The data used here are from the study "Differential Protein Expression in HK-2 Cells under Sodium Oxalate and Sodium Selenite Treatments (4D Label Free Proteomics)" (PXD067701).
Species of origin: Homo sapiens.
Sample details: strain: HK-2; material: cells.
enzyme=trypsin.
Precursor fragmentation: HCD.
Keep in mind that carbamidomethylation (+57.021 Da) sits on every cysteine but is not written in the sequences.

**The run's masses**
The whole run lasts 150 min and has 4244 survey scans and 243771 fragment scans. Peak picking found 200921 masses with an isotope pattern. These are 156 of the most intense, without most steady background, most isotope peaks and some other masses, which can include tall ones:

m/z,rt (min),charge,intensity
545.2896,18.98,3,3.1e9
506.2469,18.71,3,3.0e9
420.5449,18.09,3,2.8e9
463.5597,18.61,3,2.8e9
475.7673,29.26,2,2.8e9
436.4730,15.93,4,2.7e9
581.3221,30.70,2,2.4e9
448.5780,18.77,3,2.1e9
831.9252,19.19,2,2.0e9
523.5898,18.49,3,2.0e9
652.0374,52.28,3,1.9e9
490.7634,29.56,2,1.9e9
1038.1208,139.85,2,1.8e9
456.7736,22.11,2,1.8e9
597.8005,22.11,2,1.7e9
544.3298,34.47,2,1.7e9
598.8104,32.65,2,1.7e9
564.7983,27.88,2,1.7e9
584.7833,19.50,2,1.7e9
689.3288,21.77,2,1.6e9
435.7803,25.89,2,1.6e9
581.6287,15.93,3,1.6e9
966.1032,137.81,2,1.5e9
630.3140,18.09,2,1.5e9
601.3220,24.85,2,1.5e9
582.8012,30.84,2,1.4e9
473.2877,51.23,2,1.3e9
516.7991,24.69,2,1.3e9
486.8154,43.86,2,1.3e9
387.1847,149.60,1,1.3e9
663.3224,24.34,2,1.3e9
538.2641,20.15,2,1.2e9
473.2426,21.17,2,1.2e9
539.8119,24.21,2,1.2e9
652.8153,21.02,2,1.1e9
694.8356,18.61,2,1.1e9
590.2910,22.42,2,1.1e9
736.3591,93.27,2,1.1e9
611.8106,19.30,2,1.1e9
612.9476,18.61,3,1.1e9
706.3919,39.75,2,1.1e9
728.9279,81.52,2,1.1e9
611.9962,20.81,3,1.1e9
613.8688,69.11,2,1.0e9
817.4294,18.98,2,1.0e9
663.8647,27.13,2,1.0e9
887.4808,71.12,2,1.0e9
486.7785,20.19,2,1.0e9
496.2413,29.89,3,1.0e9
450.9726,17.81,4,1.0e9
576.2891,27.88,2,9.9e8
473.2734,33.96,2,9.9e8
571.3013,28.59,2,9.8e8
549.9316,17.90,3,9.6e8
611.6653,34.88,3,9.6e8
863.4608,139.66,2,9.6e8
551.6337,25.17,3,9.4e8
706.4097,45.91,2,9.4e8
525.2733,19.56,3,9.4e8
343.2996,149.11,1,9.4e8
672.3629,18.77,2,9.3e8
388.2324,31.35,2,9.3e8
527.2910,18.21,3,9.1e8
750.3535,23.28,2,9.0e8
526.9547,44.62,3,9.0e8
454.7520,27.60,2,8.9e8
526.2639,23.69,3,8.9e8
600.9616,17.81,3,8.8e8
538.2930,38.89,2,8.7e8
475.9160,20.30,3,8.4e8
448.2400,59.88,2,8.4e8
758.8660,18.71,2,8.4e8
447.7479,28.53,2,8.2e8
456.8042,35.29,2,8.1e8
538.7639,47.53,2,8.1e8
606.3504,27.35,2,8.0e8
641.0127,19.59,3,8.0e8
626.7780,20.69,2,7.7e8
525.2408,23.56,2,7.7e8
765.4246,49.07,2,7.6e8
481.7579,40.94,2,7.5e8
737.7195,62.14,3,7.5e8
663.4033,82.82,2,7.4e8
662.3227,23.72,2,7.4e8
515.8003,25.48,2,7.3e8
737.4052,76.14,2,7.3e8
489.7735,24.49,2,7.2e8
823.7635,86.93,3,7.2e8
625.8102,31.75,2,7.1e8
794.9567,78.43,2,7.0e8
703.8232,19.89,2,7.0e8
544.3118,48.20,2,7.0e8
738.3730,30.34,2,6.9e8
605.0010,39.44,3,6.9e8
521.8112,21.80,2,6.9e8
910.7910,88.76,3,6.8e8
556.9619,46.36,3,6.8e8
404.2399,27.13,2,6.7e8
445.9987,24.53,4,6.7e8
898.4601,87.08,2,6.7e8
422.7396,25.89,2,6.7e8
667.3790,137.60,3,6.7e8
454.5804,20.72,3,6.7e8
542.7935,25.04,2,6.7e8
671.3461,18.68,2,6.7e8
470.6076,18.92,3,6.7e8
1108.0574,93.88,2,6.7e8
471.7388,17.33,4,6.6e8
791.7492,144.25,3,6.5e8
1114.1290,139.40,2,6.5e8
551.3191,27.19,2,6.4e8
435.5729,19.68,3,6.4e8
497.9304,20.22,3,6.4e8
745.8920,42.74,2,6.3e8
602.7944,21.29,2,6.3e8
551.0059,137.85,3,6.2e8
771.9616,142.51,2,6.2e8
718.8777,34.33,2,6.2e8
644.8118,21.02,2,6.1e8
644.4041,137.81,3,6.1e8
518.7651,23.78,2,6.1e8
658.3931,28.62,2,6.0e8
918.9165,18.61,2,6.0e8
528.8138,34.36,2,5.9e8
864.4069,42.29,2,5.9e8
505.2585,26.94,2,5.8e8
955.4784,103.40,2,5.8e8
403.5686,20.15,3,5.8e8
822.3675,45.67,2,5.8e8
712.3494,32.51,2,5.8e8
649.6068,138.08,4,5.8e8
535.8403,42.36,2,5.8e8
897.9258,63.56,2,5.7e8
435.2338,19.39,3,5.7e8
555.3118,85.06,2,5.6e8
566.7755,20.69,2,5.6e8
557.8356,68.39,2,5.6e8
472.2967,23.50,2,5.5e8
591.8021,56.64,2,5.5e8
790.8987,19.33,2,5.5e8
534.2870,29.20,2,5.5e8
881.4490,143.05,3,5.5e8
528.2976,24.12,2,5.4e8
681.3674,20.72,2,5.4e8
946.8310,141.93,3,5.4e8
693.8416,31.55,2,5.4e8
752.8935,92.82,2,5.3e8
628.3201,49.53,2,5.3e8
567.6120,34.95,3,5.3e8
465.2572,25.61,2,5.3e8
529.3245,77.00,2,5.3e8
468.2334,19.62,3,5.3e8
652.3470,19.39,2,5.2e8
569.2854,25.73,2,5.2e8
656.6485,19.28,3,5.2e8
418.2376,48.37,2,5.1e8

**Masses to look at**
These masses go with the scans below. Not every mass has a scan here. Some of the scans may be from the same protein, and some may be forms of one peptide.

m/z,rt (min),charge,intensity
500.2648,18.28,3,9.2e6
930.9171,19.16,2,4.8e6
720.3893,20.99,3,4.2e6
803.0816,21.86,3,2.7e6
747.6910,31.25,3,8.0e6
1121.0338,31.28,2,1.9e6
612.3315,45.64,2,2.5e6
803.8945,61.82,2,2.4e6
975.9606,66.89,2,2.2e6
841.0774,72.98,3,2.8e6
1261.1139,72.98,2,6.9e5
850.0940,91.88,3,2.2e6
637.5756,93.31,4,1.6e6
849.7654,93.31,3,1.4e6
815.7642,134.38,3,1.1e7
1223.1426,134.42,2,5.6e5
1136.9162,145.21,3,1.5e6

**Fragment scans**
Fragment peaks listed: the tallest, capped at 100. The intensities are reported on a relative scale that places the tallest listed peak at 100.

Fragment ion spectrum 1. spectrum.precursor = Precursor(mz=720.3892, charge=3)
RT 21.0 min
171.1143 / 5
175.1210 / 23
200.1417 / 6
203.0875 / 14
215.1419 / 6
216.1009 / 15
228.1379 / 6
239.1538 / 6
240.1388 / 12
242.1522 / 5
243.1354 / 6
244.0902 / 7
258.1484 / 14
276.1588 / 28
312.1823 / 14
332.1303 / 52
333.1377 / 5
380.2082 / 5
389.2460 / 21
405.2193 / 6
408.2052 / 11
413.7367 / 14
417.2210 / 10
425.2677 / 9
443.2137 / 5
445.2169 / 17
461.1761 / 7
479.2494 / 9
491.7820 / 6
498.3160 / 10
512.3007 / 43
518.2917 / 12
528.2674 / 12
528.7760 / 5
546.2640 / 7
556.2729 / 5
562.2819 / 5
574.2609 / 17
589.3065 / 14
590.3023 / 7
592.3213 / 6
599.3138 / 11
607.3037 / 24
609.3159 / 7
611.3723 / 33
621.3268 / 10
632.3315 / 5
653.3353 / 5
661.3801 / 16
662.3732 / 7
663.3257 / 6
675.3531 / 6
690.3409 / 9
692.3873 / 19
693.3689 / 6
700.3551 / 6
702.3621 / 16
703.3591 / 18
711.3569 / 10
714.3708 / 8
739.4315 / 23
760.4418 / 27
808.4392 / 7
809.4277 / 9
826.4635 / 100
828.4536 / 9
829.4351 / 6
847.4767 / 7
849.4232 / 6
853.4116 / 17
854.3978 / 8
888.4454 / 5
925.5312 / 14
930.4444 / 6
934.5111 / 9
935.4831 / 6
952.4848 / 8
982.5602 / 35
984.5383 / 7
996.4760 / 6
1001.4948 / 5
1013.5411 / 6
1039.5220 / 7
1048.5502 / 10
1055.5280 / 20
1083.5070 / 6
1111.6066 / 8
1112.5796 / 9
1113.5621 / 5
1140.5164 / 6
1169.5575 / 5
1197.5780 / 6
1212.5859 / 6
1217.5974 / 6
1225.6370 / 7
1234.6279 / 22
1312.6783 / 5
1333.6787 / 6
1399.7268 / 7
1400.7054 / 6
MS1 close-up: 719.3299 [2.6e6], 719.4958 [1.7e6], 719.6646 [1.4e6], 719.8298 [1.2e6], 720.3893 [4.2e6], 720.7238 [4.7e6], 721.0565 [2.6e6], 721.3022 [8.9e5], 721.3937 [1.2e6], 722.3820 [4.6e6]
Peak annotations:
175.1210  y1 +R
312.1823  y2 +H
425.2677  y3 +L
512.3007  y4 +S
611.3723  y5 +V
739.4315  y6 +Q
826.4635  y7 +S
413.7367  y7²⁺
925.5312  y8 +V
982.5602  y9 +G
491.7820  y9²⁺
1111.6066  y10 +E
1225.6370  y11 +N
1312.6783  y12 +S
1399.7268  y13 +S
700.3551  y13²⁺
498.3160  b4
661.3801  b5 +Y
760.4418  b6 +V
847.4767  b7 +S
934.5111  b8 +S
1048.5502  b9 +N
589.3065  b10²⁺ +E
1234.6279  b11 +G
1333.6787  b12 +V
808.4392  y7-H2O
809.4277  y7-NH3
405.2193  y7-NH3²⁺
239.1538  b2-H2O
240.1388  b2-NH3
1217.5974  b11-NH3
702.3621  b13-NH3²⁺
200.1417  internal-QV-CO
216.1009  internal-SQ
228.1379  internal-QV
242.1522  internal-QL
Potential peptides:
- KQQLYVSSNEGVSQVSLHR (confidence 0.99)
Source protein: Semaphorin-3C (SEMA3C, Q99985)

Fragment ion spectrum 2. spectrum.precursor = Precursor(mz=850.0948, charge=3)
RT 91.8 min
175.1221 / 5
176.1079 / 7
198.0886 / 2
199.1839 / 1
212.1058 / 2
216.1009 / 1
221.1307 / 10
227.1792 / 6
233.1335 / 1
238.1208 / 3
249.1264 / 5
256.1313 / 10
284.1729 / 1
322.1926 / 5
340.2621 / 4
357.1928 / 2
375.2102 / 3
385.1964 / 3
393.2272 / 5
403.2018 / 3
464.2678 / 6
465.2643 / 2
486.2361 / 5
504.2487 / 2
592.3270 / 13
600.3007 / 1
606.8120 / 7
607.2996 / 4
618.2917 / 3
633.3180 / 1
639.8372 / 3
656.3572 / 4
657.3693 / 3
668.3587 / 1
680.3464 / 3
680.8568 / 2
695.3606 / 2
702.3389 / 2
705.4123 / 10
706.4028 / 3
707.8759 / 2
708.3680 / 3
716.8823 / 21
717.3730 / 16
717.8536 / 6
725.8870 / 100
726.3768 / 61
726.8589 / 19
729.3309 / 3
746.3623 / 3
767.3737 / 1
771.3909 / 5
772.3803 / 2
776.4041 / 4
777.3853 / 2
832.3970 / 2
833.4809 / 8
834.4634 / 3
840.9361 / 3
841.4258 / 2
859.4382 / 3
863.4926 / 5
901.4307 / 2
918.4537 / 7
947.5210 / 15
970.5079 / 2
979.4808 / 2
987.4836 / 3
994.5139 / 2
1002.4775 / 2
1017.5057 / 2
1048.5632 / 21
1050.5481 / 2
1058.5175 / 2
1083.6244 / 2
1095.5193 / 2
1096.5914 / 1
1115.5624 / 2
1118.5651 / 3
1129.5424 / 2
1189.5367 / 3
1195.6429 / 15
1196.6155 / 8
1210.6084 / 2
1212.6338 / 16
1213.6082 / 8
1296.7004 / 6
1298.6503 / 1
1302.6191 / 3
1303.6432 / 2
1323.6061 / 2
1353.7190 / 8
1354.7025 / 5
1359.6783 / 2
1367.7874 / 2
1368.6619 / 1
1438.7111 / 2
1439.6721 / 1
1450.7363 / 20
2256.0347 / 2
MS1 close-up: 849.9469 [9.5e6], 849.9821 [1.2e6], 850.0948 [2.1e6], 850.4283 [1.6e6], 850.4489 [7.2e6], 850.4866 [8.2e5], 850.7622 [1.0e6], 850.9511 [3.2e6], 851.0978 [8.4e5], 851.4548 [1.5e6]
Peak annotations:
284.1729  y2 +HK
656.3572  y6
771.3909  y7 +N(+0.98)
918.4537  y8 +F
1017.5057  y9 +V
1118.5651  y10 +T
680.3464  y12²⁺ +IQ
216.1009  b3 +GSA
987.4836  b9
1189.5367  b11 +SD
1302.6191  b12 +I
901.4307  y8-NH3
772.3803  y14-H2O²⁺
979.4808  y17-NH3²⁺
198.0886  b3-H2O
Potential peptides:
- GSAVCVYHLSDIQTVFN(+0.98)GPFAHK (confidence 0.85)
Source protein: Semaphorin-3C (SEMA3C, Q99985)

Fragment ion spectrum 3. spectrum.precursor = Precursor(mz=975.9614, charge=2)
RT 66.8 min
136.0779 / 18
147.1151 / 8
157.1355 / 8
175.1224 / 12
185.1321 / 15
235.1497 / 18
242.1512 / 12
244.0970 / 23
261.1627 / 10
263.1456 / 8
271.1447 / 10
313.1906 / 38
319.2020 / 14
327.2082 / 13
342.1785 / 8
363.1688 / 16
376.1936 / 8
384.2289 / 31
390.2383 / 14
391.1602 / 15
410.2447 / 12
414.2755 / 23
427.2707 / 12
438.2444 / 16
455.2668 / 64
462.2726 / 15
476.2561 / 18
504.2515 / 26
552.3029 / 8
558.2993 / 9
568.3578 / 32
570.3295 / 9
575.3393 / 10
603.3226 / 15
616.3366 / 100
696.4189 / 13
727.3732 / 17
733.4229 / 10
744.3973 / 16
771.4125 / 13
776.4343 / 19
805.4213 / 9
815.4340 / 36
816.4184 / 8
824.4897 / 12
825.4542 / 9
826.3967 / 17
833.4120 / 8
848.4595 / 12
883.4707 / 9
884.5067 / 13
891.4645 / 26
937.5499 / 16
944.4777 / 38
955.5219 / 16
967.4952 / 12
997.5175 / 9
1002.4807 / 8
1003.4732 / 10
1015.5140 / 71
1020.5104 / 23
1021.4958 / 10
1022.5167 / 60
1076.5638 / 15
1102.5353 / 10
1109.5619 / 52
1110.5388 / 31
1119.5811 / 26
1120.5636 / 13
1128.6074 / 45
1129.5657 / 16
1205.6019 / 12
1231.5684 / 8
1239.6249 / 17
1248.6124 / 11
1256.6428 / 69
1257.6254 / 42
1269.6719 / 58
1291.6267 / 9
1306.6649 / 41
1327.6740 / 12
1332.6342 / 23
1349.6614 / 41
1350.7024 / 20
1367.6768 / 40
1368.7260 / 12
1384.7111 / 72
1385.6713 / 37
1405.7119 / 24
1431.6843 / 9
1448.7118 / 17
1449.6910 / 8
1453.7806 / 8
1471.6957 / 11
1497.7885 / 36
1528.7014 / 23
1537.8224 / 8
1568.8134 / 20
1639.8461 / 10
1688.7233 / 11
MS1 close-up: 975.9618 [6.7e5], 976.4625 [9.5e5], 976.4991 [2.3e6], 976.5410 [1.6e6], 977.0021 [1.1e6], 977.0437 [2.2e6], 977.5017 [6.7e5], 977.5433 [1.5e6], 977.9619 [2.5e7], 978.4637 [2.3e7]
Peak annotations:
175.1224  y1 +R
826.3967  y6
1022.5167  y8 +PV
1109.5619  y9 +S
1256.6428  y10 +F
1327.6740  y11 +A
1471.6957  y13 +SG
1528.7014  y14 +G
1688.7233  y15 +C
263.1456  b2 +YV
1367.6768  y12-NH3
235.1497  a2
136.0779  Y immonium
Potential peptides:
- YVCGSGAFSPVCTYLNR (confidence 0.80)
Source protein: Semaphorin-3C (SEMA3C, Q99985), if the peptide is right

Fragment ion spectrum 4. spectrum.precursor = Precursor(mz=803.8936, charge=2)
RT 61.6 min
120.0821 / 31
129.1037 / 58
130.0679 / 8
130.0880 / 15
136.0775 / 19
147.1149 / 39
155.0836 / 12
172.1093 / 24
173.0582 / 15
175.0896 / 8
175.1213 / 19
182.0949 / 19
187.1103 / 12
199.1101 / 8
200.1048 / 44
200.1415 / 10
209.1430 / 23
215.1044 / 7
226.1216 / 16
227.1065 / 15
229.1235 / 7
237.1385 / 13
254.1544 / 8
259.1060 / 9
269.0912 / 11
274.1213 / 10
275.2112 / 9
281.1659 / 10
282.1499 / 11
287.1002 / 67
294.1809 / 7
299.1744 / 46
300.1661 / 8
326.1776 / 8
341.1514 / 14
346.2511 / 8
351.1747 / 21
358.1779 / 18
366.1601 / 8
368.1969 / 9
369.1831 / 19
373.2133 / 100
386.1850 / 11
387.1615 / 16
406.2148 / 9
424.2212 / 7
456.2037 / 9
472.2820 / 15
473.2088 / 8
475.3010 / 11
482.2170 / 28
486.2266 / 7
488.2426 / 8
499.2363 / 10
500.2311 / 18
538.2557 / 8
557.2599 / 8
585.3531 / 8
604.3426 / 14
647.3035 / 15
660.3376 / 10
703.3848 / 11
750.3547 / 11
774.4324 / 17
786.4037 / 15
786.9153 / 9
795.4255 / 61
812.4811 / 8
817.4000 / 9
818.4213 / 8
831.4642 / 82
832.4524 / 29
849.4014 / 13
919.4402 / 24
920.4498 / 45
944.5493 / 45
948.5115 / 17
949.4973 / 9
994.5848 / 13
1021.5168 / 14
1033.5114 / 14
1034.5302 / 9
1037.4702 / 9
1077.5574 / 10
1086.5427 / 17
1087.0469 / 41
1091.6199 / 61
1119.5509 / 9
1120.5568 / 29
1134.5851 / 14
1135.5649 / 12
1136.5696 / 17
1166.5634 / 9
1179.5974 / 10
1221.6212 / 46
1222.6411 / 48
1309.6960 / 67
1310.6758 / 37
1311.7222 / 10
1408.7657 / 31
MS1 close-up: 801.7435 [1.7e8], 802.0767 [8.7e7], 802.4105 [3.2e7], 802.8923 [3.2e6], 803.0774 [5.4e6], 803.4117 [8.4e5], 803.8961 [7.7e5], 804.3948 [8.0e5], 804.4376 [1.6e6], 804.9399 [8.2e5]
Peak annotations:
147.1149  y1 +K
373.2133  y3 +PE
472.2820  y4 +V
948.5115  y8
1077.5574  y9 +E
1134.5851  y10 +G
1221.6212  y11 +S
173.0582  b2 +DG
287.1002  b3 +N
473.2088  b5 +VS
129.1037  y1-H2O
130.0880  y1-NH3
269.0912  b3-H2O
259.1060  a3
120.0821  F immonium
Potential peptides:
- DGNVSGEFTDLVPEK (confidence 0.99)
Source protein: Activator of 90 kDa heat shock protein ATPase homolog 1 (AHSA1, O95433)

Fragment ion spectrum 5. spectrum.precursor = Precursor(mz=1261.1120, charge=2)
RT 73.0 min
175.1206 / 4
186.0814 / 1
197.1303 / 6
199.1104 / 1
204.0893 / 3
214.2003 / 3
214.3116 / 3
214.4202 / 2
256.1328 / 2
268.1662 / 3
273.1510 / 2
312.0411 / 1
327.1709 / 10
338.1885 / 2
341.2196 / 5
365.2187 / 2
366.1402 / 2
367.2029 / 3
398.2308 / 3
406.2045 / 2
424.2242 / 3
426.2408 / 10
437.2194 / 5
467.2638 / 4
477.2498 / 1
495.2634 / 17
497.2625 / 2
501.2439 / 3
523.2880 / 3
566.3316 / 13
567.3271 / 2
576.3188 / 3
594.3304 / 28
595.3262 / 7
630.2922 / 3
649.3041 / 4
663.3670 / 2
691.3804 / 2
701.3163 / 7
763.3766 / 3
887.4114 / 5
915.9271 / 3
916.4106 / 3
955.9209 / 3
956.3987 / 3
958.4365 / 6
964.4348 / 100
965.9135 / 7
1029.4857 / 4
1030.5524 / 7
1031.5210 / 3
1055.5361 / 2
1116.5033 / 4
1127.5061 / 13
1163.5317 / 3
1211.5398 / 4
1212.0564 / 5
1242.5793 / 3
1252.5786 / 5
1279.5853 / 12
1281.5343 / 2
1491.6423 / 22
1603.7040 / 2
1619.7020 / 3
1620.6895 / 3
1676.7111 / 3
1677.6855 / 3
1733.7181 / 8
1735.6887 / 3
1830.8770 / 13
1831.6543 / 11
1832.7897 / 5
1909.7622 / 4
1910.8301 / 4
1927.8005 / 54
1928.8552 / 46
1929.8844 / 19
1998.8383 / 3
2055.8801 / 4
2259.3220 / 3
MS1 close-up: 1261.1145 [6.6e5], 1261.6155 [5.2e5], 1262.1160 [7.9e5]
Peak annotations:
175.1206  y1 +R
338.1885  y2 +Y
501.2439  y3 +Y
630.2922  y4 +E
701.3163  y5 +A
887.4114  y6 +W
958.4365  y7 +A
1029.4857  y8 +A
1116.5033  y9 +S
1279.5853  y10 +Y
1491.6423  y12 +PD
1619.7020  y13 +Q
1676.7111  y14 +G
964.4348  y17²⁺ +PPG
2055.8801  y19 +GA
1127.5061  y21²⁺ +PT
1211.5398  y23²⁺ +PA
197.1303  b2 +VP
268.1662  b3 +A
365.2187  b4 +P
523.2880  b6 +TG
594.3304  b7 +A
691.3804  b8 +P
1910.8301  y17-NH3
955.9209  y17-NH3²⁺
576.3188  b7-H2O
566.3316  a7
1252.5786  parent-NH3²⁺
Potential peptides:
- VPAPTGAPPGGQPDYSAAWAEYYR (confidence 0.99)
Source protein: Far upstream element-binding protein 1 (FUBP1, Q96AE4)

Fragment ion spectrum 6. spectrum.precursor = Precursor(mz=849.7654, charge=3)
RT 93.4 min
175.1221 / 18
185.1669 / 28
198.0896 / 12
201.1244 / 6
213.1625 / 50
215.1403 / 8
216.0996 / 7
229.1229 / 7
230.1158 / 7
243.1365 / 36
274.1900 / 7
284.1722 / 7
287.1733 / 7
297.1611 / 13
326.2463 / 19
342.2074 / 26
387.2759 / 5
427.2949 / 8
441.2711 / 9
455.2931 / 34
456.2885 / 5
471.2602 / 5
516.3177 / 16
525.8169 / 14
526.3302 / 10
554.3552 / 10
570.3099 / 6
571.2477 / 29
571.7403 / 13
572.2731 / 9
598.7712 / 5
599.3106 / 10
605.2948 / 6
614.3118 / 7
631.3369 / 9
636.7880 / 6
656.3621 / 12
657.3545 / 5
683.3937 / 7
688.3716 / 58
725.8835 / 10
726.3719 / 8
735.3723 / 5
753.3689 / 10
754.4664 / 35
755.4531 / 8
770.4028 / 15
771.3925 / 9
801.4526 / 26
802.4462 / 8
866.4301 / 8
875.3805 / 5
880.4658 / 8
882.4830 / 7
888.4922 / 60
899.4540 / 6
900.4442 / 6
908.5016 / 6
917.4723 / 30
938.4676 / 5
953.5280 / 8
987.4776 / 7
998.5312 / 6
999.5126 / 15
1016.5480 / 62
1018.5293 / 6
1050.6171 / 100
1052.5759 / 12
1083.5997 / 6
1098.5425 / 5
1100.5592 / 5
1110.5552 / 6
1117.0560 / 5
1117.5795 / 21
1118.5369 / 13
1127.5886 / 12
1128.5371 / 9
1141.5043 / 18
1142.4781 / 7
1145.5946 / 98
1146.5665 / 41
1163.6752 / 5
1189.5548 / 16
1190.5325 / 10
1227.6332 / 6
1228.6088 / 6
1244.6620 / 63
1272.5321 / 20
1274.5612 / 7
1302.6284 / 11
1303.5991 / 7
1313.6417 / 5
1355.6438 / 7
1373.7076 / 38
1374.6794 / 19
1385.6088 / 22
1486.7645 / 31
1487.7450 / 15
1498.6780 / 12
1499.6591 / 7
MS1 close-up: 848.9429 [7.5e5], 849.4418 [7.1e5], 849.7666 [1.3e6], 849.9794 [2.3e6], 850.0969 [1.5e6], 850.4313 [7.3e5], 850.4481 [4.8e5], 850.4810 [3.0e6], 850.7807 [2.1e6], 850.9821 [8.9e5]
Relative to scan 2, this peptide measures about 0.99 Da lighter. The peaks in common include scan 2's b3, b9, b11, b12, y2 and y6. Shifted by that mass: that scan's y7 to 770.4028, y8 to 917.4723, y10 to 1117.5795.
Peak annotations:
284.1722  y2 +HK
656.3621  y6
770.4028  y7 +N
917.4723  y8 +F
1016.5480  y9 +V
1117.5795  y10 +T
1117.0560  y19²⁺
216.0996  b3 +GSA
987.4776  b9
1189.5548  b11 +SD
1302.6284  b12 +I
753.3689  y7-NH3
900.4442  y8-NH3
999.5126  y9-NH3
1100.5592  y10-NH3
1227.6332  y11-H2O
1228.6088  y11-NH3
198.0896  b3-H2O
297.1611  b4-H2O
Potential peptides:
- GSAVCVYHLSDIQTVFNGPFAHK (confidence 0.90)
Source protein: Semaphorin-3C (SEMA3C, Q99985)
Likely interfering peptide: IEAAHCLACDMLIPAQPQLLQR (3+), giving y1 175.1221, b2 243.1365, y6 754.4664, b8 866.4301, y9 1050.6171, b11 1272.5321, b12 1385.6088

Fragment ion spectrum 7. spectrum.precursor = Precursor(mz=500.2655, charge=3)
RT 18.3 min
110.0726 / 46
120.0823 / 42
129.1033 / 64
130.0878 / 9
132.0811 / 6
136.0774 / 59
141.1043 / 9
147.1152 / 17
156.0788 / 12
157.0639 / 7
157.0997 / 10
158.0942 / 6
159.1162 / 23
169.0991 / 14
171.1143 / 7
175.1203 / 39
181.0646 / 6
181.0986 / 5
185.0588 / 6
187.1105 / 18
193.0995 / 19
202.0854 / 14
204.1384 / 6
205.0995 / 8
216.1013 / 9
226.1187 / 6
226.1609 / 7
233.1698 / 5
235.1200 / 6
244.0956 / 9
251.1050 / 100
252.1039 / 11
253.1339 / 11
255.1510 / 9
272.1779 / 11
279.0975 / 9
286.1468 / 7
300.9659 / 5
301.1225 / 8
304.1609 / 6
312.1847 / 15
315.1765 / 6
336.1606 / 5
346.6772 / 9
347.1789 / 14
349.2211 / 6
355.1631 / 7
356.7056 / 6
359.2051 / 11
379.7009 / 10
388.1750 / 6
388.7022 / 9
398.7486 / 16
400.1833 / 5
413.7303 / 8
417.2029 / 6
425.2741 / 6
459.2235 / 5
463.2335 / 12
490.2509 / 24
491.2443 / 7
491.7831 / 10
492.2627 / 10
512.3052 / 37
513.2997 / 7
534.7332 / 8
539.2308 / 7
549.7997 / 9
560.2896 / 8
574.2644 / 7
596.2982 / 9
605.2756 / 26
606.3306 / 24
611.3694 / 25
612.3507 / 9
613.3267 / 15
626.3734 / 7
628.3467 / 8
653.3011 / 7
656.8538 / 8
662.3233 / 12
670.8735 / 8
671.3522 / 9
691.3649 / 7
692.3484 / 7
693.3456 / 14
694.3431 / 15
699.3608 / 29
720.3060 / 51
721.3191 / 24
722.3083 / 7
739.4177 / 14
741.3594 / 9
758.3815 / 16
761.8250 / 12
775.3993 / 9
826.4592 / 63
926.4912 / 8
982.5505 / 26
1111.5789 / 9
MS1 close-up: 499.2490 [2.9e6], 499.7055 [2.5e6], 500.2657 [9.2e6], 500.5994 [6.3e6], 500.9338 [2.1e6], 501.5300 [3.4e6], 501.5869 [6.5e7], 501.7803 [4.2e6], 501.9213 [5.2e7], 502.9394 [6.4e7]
Against scan 1, this peptide measures about 660.37 Da lighter. Shared peaks include that scan's y2, y4, y5, y6, y7, y7²⁺, y9 and y9²⁺. Moved by the same mass: scan 1's b7 to 187.1105 (b2 here), b9 to 388.1750 (b4 here).
Peak annotations:
175.1203  y1 +R
312.1847  y2 +H
512.3052  y4 +SL
611.3694  y5 +V
739.4177  y6 +Q
826.4592  y7 +S
413.7303  y7²⁺
982.5505  y9 +GV
491.7831  y9²⁺
1111.5789  y10 +E
613.3267  y11²⁺ +N
187.1105  b2 +VS
388.1750  b4 +SN
158.0942  y1-NH3
169.0991  b2-H2O
159.1162  a2
400.1833  internal-NEGV
110.0726  H immonium
Potential peptides:
- VSSNEGVSQVSLHR (confidence 0.99)
Source protein: Semaphorin-3C (SEMA3C, Q99985)

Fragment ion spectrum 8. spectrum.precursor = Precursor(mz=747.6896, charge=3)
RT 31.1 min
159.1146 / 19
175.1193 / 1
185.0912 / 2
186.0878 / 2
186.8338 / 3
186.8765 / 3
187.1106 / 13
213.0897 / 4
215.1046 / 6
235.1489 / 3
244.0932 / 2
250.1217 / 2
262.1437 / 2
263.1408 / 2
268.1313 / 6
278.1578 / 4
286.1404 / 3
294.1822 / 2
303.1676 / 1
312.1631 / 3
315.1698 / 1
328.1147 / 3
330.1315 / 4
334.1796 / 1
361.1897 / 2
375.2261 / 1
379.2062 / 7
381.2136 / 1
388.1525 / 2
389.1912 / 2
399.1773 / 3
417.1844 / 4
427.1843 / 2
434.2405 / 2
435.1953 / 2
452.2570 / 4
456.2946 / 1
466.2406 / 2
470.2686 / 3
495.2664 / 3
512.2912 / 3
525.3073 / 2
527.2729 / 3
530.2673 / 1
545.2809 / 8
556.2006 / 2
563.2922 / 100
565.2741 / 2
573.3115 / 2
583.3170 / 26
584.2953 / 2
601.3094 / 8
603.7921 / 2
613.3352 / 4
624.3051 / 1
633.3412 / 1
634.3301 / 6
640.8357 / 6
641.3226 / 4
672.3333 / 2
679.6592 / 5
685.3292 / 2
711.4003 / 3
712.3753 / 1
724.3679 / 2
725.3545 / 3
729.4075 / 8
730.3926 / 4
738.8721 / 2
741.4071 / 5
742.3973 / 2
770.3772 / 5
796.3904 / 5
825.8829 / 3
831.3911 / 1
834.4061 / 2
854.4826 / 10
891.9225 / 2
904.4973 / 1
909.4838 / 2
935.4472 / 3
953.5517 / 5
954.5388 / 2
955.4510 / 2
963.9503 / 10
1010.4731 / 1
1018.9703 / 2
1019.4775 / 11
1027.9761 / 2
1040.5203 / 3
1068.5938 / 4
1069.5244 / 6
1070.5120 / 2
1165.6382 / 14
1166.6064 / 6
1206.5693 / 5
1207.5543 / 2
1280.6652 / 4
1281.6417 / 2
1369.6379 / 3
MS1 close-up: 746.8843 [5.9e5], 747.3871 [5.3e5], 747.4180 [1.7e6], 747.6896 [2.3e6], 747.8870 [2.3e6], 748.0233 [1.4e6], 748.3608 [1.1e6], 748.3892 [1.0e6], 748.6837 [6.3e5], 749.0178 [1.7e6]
Peak annotations:
294.1822  y2 +FK
381.2136  y3 +S
495.2664  y4 +N
624.3051  y5 +E
725.3545  y6 +T
796.3904  y7 +A
909.4838  y8 +I
1069.5244  y9 +C
1206.5693  y10 +H
603.7921  y10²⁺
1369.6379  y11 +Y
685.3292  y11²⁺
770.3772  y13²⁺ +GL
834.4061  y14²⁺ +Q
891.9225  y15²⁺ +D
935.4472  y16²⁺ +S
963.9503  y17²⁺ +G
1027.9761  y18²⁺ +Q
187.1106  b2 +SV
315.1698  b3 +Q
825.8829  y14-NH3²⁺
1018.9703  y18-H2O²⁺
1019.4775  y18-NH3²⁺
159.1146  a2
Potential peptides:
- SVQGSDQGLYHCIATENSFK (confidence 0.99)
Source protein: Semaphorin-3C (SEMA3C, Q99985)

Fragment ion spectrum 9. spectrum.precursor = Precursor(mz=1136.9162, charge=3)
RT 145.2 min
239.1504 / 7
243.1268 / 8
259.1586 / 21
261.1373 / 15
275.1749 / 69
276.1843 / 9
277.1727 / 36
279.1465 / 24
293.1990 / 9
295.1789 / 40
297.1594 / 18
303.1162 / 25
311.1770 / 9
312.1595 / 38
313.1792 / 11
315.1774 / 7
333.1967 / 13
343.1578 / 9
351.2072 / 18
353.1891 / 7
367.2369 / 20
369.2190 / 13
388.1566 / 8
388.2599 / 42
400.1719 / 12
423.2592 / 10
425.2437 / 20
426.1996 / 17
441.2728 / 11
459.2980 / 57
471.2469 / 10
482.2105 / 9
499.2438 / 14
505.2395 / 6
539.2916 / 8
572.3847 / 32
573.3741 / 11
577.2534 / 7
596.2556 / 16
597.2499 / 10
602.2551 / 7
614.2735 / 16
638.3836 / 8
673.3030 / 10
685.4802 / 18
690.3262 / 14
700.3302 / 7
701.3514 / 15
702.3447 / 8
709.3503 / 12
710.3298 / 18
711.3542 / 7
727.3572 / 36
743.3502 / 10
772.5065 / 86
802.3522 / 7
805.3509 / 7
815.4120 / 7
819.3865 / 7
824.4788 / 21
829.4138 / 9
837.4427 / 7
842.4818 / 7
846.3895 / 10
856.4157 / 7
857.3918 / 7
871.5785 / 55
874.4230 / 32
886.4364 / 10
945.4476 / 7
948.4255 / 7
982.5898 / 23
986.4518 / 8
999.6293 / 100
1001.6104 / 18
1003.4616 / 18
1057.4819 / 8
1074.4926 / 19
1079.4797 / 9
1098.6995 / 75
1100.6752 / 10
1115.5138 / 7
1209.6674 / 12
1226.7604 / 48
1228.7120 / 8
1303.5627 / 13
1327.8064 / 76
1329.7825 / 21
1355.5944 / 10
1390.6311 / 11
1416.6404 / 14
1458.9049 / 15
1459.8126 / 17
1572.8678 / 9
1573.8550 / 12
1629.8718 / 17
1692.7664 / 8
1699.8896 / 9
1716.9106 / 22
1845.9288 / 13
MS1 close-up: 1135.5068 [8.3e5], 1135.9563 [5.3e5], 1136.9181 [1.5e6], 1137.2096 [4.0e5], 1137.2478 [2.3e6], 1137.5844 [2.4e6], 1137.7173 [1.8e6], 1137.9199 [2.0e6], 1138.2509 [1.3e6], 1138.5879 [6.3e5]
Peak annotations:
275.1749  y3 +AGK
388.2599  y4 +L
459.2980  y5 +A
572.3847  y6 +L
685.4802  y7 +L
772.5065  y8 +S
871.5785  y9 +V
999.6293  y10 +Q
1098.6995  y11 +V
1226.7604  y12 +Q
1327.8064  y13 +T
1572.8678  y15 +NM
1629.8718  y16 +G
1716.9106  y17 +S
303.1162  b3 +GMN
400.1719  b4 +P
499.2438  b5 +V
614.2735  b6 +D
727.3572  b7 +L
874.4230  b8 +F
1003.4616  b9 +E
1074.4926  b10 +A
1303.5627  b12 +ND
1416.6404  b13 +L
1692.7664  b15 +FE
982.5898  y10-NH3
1699.8896  y17-NH3
482.2105  b5-NH3
596.2556  b6-H2O
597.2499  b6-NH3
709.3503  b7-H2O
710.3298  b7-NH3
856.4157  b8-H2O
857.3918  b8-NH3
986.4518  b9-NH3
1057.4819  b10-NH3
471.2469  a5
311.1770  internal-NPV
312.1595  internal-PVD
425.2437  internal-PVDL
426.1996  internal-NPVD
Potential peptides:
- GMNPVDLFEANDLFESGNMTQVQVSLLALAGK (confidence 0.99)
Source protein: Calponin-2 (CNN2, Q99439)

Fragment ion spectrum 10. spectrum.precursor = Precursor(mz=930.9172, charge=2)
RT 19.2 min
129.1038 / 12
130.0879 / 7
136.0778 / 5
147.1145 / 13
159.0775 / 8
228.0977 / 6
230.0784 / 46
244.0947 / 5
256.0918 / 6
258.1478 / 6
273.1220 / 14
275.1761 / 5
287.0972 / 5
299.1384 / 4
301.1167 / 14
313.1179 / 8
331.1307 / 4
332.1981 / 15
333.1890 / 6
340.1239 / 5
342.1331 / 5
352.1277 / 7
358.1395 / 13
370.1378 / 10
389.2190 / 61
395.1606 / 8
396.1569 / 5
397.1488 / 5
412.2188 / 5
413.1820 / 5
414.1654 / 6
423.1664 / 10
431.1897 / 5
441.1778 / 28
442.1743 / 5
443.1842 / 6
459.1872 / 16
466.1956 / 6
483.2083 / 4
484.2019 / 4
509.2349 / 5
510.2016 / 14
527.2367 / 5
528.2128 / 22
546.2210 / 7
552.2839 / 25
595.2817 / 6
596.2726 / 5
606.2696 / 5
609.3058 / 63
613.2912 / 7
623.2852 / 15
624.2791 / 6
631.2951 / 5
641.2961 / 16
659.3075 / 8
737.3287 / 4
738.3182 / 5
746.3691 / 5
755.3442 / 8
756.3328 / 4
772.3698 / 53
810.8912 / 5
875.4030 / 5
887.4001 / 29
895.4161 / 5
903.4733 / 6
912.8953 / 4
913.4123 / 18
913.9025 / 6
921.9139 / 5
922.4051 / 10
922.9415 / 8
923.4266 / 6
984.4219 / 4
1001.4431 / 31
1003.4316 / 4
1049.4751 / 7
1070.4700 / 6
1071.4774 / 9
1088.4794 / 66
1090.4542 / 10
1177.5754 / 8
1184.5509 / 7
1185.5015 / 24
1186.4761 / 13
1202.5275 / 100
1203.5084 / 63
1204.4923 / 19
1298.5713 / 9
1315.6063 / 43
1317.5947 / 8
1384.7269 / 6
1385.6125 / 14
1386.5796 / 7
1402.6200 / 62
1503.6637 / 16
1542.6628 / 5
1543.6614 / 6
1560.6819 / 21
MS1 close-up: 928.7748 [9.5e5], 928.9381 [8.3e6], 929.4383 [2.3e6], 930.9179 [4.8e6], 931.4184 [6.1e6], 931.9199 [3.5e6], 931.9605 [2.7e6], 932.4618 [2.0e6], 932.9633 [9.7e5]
Peak annotations:
147.1145  y1 +K
275.1761  y2 +Q
332.1981  y3 +G
389.2190  y4 +G
552.2839  y5 +Y
609.3058  y6 +G
772.3698  y7 +Y
887.4001  y8 +D
1001.4431  y9 +N
1088.4794  y10 +S
1202.5275  y11 +N
1315.6063  y12 +L
230.0784  b3 +GGD
301.1167  b4 +A
358.1395  b5 +G
459.1872  b6 +T
546.2210  b7 +S
659.3075  b8 +L
129.1038  y1-H2O
130.0879  y1-NH3
258.1478  y2-NH3
984.4219  y9-NH3
1070.4700  y10-H2O
1185.5015  y11-NH3
1298.5713  y12-NH3
1385.6125  y13-NH3
441.1778  b6-H2O
528.2128  b7-H2O
641.2961  b8-H2O
755.3442  b9-H2O
273.1220  a4
431.1897  a6
921.9139  parent-H2O²⁺
922.4051  parent-NH3²⁺
159.0775  internal-GT
244.0947  internal-GDA
136.0778  Y immonium
Potential peptides:
- GGDAGTSLNSNDYGYGGQK (confidence 0.99)
Source protein: Far upstream element-binding protein 1 (FUBP1, Q96AE4)

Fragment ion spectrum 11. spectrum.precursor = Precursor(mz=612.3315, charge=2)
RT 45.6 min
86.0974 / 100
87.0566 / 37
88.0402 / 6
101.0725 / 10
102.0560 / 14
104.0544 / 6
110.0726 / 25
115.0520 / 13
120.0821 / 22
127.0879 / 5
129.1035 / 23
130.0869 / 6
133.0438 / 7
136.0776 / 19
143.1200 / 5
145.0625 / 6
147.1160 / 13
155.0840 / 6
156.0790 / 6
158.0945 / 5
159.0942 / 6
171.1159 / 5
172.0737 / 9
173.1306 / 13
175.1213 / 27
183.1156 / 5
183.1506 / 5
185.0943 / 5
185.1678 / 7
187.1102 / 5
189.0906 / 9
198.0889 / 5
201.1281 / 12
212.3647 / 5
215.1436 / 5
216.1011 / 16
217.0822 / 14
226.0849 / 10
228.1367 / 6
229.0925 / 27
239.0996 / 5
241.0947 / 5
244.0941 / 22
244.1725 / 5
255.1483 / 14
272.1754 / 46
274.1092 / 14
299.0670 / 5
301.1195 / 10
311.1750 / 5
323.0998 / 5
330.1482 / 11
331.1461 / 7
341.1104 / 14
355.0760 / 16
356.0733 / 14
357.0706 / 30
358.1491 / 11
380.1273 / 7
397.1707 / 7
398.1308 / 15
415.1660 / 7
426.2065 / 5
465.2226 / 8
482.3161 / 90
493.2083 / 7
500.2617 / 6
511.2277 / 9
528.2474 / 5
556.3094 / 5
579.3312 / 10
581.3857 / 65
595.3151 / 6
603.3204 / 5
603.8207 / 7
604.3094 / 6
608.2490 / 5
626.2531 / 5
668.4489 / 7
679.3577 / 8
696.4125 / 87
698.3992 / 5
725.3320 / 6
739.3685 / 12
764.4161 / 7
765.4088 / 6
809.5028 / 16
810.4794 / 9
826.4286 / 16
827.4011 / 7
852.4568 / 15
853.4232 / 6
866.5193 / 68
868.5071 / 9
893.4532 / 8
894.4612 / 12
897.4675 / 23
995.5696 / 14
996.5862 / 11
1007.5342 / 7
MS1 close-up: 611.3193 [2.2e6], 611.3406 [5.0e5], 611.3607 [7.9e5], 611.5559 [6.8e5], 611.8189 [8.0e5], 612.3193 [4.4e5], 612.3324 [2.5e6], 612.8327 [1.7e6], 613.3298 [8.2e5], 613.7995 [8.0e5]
Peak annotations:
175.1213  y1 +R
272.1754  y2 +P
482.3161  y4 +PI
581.3857  y5 +V
696.4125  y6 +D
809.5028  y7 +I
866.5193  y8 +G
995.5696  y9 +E
115.0520  b2 +GG
229.0925  b3 +N
415.1660  b5 +EG
528.2474  b6 +I
158.0945  y1-NH3
255.1483  y2-NH3
341.1104  b4-NH3
398.1308  b5-NH3
511.2277  b6-NH3
626.2531  b7-NH3
87.0566  a2
603.3204  parent-H2O²⁺
603.8207  parent-NH3²⁺
143.1200  internal-GI-CO
171.1159  internal-GI
172.0737  internal-GN
216.1011  internal-NE-CO
226.0849  internal-NE-H2O
244.0941  internal-NE
301.1195  internal-GNE
86.0974  L/I immonium
88.0402  D immonium
102.0560  E immonium
Potential peptides:
- GGNEGIDVPIPR (confidence 0.99)
Source protein: Far upstream element-binding protein 1 (FUBP1, Q96AE4)

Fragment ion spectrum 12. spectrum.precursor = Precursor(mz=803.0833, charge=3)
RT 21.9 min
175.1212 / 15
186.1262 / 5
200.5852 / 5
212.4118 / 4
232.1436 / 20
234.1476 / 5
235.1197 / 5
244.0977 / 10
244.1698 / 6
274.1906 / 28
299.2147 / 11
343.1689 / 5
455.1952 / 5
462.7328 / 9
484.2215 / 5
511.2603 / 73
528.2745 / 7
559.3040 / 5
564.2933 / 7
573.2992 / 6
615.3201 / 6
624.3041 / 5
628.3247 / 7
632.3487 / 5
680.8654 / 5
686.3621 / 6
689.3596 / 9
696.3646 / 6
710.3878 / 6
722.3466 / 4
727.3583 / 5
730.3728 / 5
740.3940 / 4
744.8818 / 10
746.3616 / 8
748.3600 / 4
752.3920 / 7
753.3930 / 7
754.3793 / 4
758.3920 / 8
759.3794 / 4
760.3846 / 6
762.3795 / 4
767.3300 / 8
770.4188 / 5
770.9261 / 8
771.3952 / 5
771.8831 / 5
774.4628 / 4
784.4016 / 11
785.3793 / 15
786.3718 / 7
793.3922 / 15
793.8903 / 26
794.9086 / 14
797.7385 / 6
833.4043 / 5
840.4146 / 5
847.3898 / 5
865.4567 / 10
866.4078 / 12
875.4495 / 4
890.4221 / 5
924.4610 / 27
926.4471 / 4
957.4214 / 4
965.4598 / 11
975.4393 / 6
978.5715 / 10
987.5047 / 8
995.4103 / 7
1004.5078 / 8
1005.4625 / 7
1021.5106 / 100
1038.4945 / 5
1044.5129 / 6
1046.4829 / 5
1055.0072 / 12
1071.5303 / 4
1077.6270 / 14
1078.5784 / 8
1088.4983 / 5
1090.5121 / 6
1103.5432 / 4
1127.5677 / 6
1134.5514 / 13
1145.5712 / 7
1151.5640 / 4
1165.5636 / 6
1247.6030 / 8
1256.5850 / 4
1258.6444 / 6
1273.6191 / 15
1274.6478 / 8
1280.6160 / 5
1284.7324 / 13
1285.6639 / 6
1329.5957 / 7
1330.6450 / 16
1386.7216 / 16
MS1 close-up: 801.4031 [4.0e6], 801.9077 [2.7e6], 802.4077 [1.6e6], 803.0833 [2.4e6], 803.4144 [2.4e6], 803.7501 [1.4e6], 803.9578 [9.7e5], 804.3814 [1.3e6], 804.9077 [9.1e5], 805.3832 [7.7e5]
Peak annotations:
175.1212  y1 +R
559.3040  y4 +QQQ
696.3646  y5 +H
924.4610  y7 +PM
462.7328  y7²⁺
1021.5106  y8 +P
511.2603  y8²⁺
784.4016  y13²⁺
1055.0072  y18²⁺
1090.5121  y19²⁺ +A
727.3583  y19³⁺
760.3846  y20³⁺ +V
299.2147  b3 +KVA
753.3930  b7
840.4146  b8 +S
987.5047  b9 +F
1044.5129  b10 +G
1145.5712  b11 +T
573.2992  b11²⁺
1273.6191  b12 +Q
1386.7216  b13 +L
1046.4829  y18-NH3²⁺
1127.5677  b11-H2O
564.2933  b11-H2O²⁺
1256.5850  b12-NH3
628.3247  b12-H2O²⁺
455.1952  internal-PQND
Potential peptides:
- KVAPQNDSFGTQLPPMHQQQR (confidence 0.99)
Source protein: a variant or close relative of Far upstream element-binding protein 1 (FUBP1, Q96AE4)

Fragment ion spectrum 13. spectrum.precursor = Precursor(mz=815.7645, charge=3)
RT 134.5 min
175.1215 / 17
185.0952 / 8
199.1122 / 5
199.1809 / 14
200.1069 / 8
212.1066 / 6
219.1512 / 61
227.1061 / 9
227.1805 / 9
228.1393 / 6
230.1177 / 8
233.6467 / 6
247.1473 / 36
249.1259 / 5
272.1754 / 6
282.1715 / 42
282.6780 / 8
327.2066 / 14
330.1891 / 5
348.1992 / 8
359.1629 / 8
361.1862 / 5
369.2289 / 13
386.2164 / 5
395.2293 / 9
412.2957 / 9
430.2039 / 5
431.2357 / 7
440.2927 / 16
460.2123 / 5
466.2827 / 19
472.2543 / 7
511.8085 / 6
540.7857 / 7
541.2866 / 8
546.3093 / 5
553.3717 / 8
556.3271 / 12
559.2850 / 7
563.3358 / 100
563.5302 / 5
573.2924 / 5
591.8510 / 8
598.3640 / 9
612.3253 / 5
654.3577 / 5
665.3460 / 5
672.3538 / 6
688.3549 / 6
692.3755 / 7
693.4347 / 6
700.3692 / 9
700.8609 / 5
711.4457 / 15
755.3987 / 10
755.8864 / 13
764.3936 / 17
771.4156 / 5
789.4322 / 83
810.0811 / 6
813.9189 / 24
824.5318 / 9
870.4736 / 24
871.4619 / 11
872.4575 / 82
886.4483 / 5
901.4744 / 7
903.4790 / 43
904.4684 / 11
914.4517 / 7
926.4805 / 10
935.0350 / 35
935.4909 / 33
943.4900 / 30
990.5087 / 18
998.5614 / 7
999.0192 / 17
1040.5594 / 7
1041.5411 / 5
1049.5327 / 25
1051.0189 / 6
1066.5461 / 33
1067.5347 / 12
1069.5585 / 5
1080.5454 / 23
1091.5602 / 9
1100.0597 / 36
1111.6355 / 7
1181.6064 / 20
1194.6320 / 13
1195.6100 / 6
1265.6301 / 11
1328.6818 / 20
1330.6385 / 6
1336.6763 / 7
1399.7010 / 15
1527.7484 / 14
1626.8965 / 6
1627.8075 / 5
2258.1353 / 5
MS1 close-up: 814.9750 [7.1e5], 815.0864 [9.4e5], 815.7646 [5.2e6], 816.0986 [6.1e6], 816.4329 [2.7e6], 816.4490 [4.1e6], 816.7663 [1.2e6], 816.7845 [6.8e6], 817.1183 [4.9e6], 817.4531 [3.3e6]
Peak annotations:
175.1215  y1 +R
361.1862  y3 +AD
872.4575  y8
943.4900  y9 +A
472.2543  y9²⁺
1080.5454  y10 +H
540.7857  y10²⁺
1181.6064  y11 +T
1328.6818  y12 +F
1399.7010  y13 +A
700.3692  y13²⁺
1527.7484  y14 +Q
764.3936  y14²⁺
813.9189  y15²⁺ +V
870.4736  y16²⁺ +L
999.0192  y18²⁺ +QE
1049.5327  y19²⁺ +T
1100.0597  y20²⁺ +T
247.1473  b2 +VF
348.1992  b3 +T
871.4619  b16²⁺
755.3987  y14-H2O²⁺
755.8864  y14-NH3²⁺
926.4805  y17-NH3²⁺
990.5087  y18-NH3²⁺
1040.5594  y19-H2O²⁺
1091.5602  y20-NH3²⁺
330.1891  b3-H2O
431.2357  b4-H2O
559.2850  b5-H2O
901.4744  b8-NH3
1069.5585  b20-H2O²⁺
219.1512  a2
810.0811  parent-NH3³⁺
359.1629  internal-TQE
460.2123  internal-TTQE
541.2866  y10²⁺ iso1
Potential peptides:
- VFTTQELVQAFTHAPATLEADR (confidence 0.99)
Source protein: Activator of 90 kDa heat shock protein ATPase homolog 1 (AHSA1, O95433)
Likely interfering peptide: ILGGVISAISEAAAQYNPEPPPPR (3+), giving y2 272.1754, y3 369.2289, b5 440.2927, y4 466.2827, y5 563.3358, b8 711.4457, y7 789.4322, b9 824.5318, y8 903.4790, y9 1066.5461, y12 1336.6763

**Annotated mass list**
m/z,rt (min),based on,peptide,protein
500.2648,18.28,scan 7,VSSNEGVSQVSLHR,SEMA3C
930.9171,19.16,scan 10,GGDAGTSLNSNDYGYGGQK,FUBP1
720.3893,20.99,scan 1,KQQLYVSSNEGVSQVSLHR,SEMA3C
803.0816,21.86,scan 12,KVAPQNDSFGTQLPPMHQQQR,a variant or close relative of FUBP1
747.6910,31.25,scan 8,SVQGSDQGLYHCIATENSFK,SEMA3C
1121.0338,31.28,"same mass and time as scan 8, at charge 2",SVQGSDQGLYHCIATENSFK,SEMA3C
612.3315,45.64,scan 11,GGNEGIDVPIPR,FUBP1
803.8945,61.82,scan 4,DGNVSGEFTDLVPEK,AHSA1
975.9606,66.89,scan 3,YVCGSGAFSPVCTYLNR (uncertain),"SEMA3C, if the peptide is right"
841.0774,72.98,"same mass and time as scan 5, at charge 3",VPAPTGAPPGGQPDYSAAWAEYYR,FUBP1
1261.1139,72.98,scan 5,VPAPTGAPPGGQPDYSAAWAEYYR,FUBP1
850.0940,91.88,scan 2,GSAVCVYHLSDIQTVFN(+0.98)GPFAHK,SEMA3C
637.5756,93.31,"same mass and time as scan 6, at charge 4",GSAVCVYHLSDIQTVFNGPFAHK,SEMA3C
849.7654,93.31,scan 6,GSAVCVYHLSDIQTVFNGPFAHK,SEMA3C
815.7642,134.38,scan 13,VFTTQELVQAFTHAPATLEADR,AHSA1
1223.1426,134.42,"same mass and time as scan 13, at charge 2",VFTTQELVQAFTHAPATLEADR,AHSA1
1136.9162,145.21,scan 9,GMNPVDLFEANDLFESGNMTQVQVSLLALAGK,CNN2

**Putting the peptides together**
- Scans 1, 2, 6, 7 and 8: 4 peptides of Semaphorin-3C (SEMA3C, Q99985). These scans cover residues 334-356, 495-513 and 632-651 of its 751 residues. Scan 3 may belong here too.
- Scans 4 and 13: 2 peptides of Activator of 90 kDa heat shock protein ATPase homolog 1 (AHSA1, O95433). These scans cover residues 225-246 and 254-268 of its 338 residues.
- Scans 5, 10, 11 and 12: 4 peptides of Far upstream element-binding protein 1 (FUBP1, Q96AE4) or of its close relatives.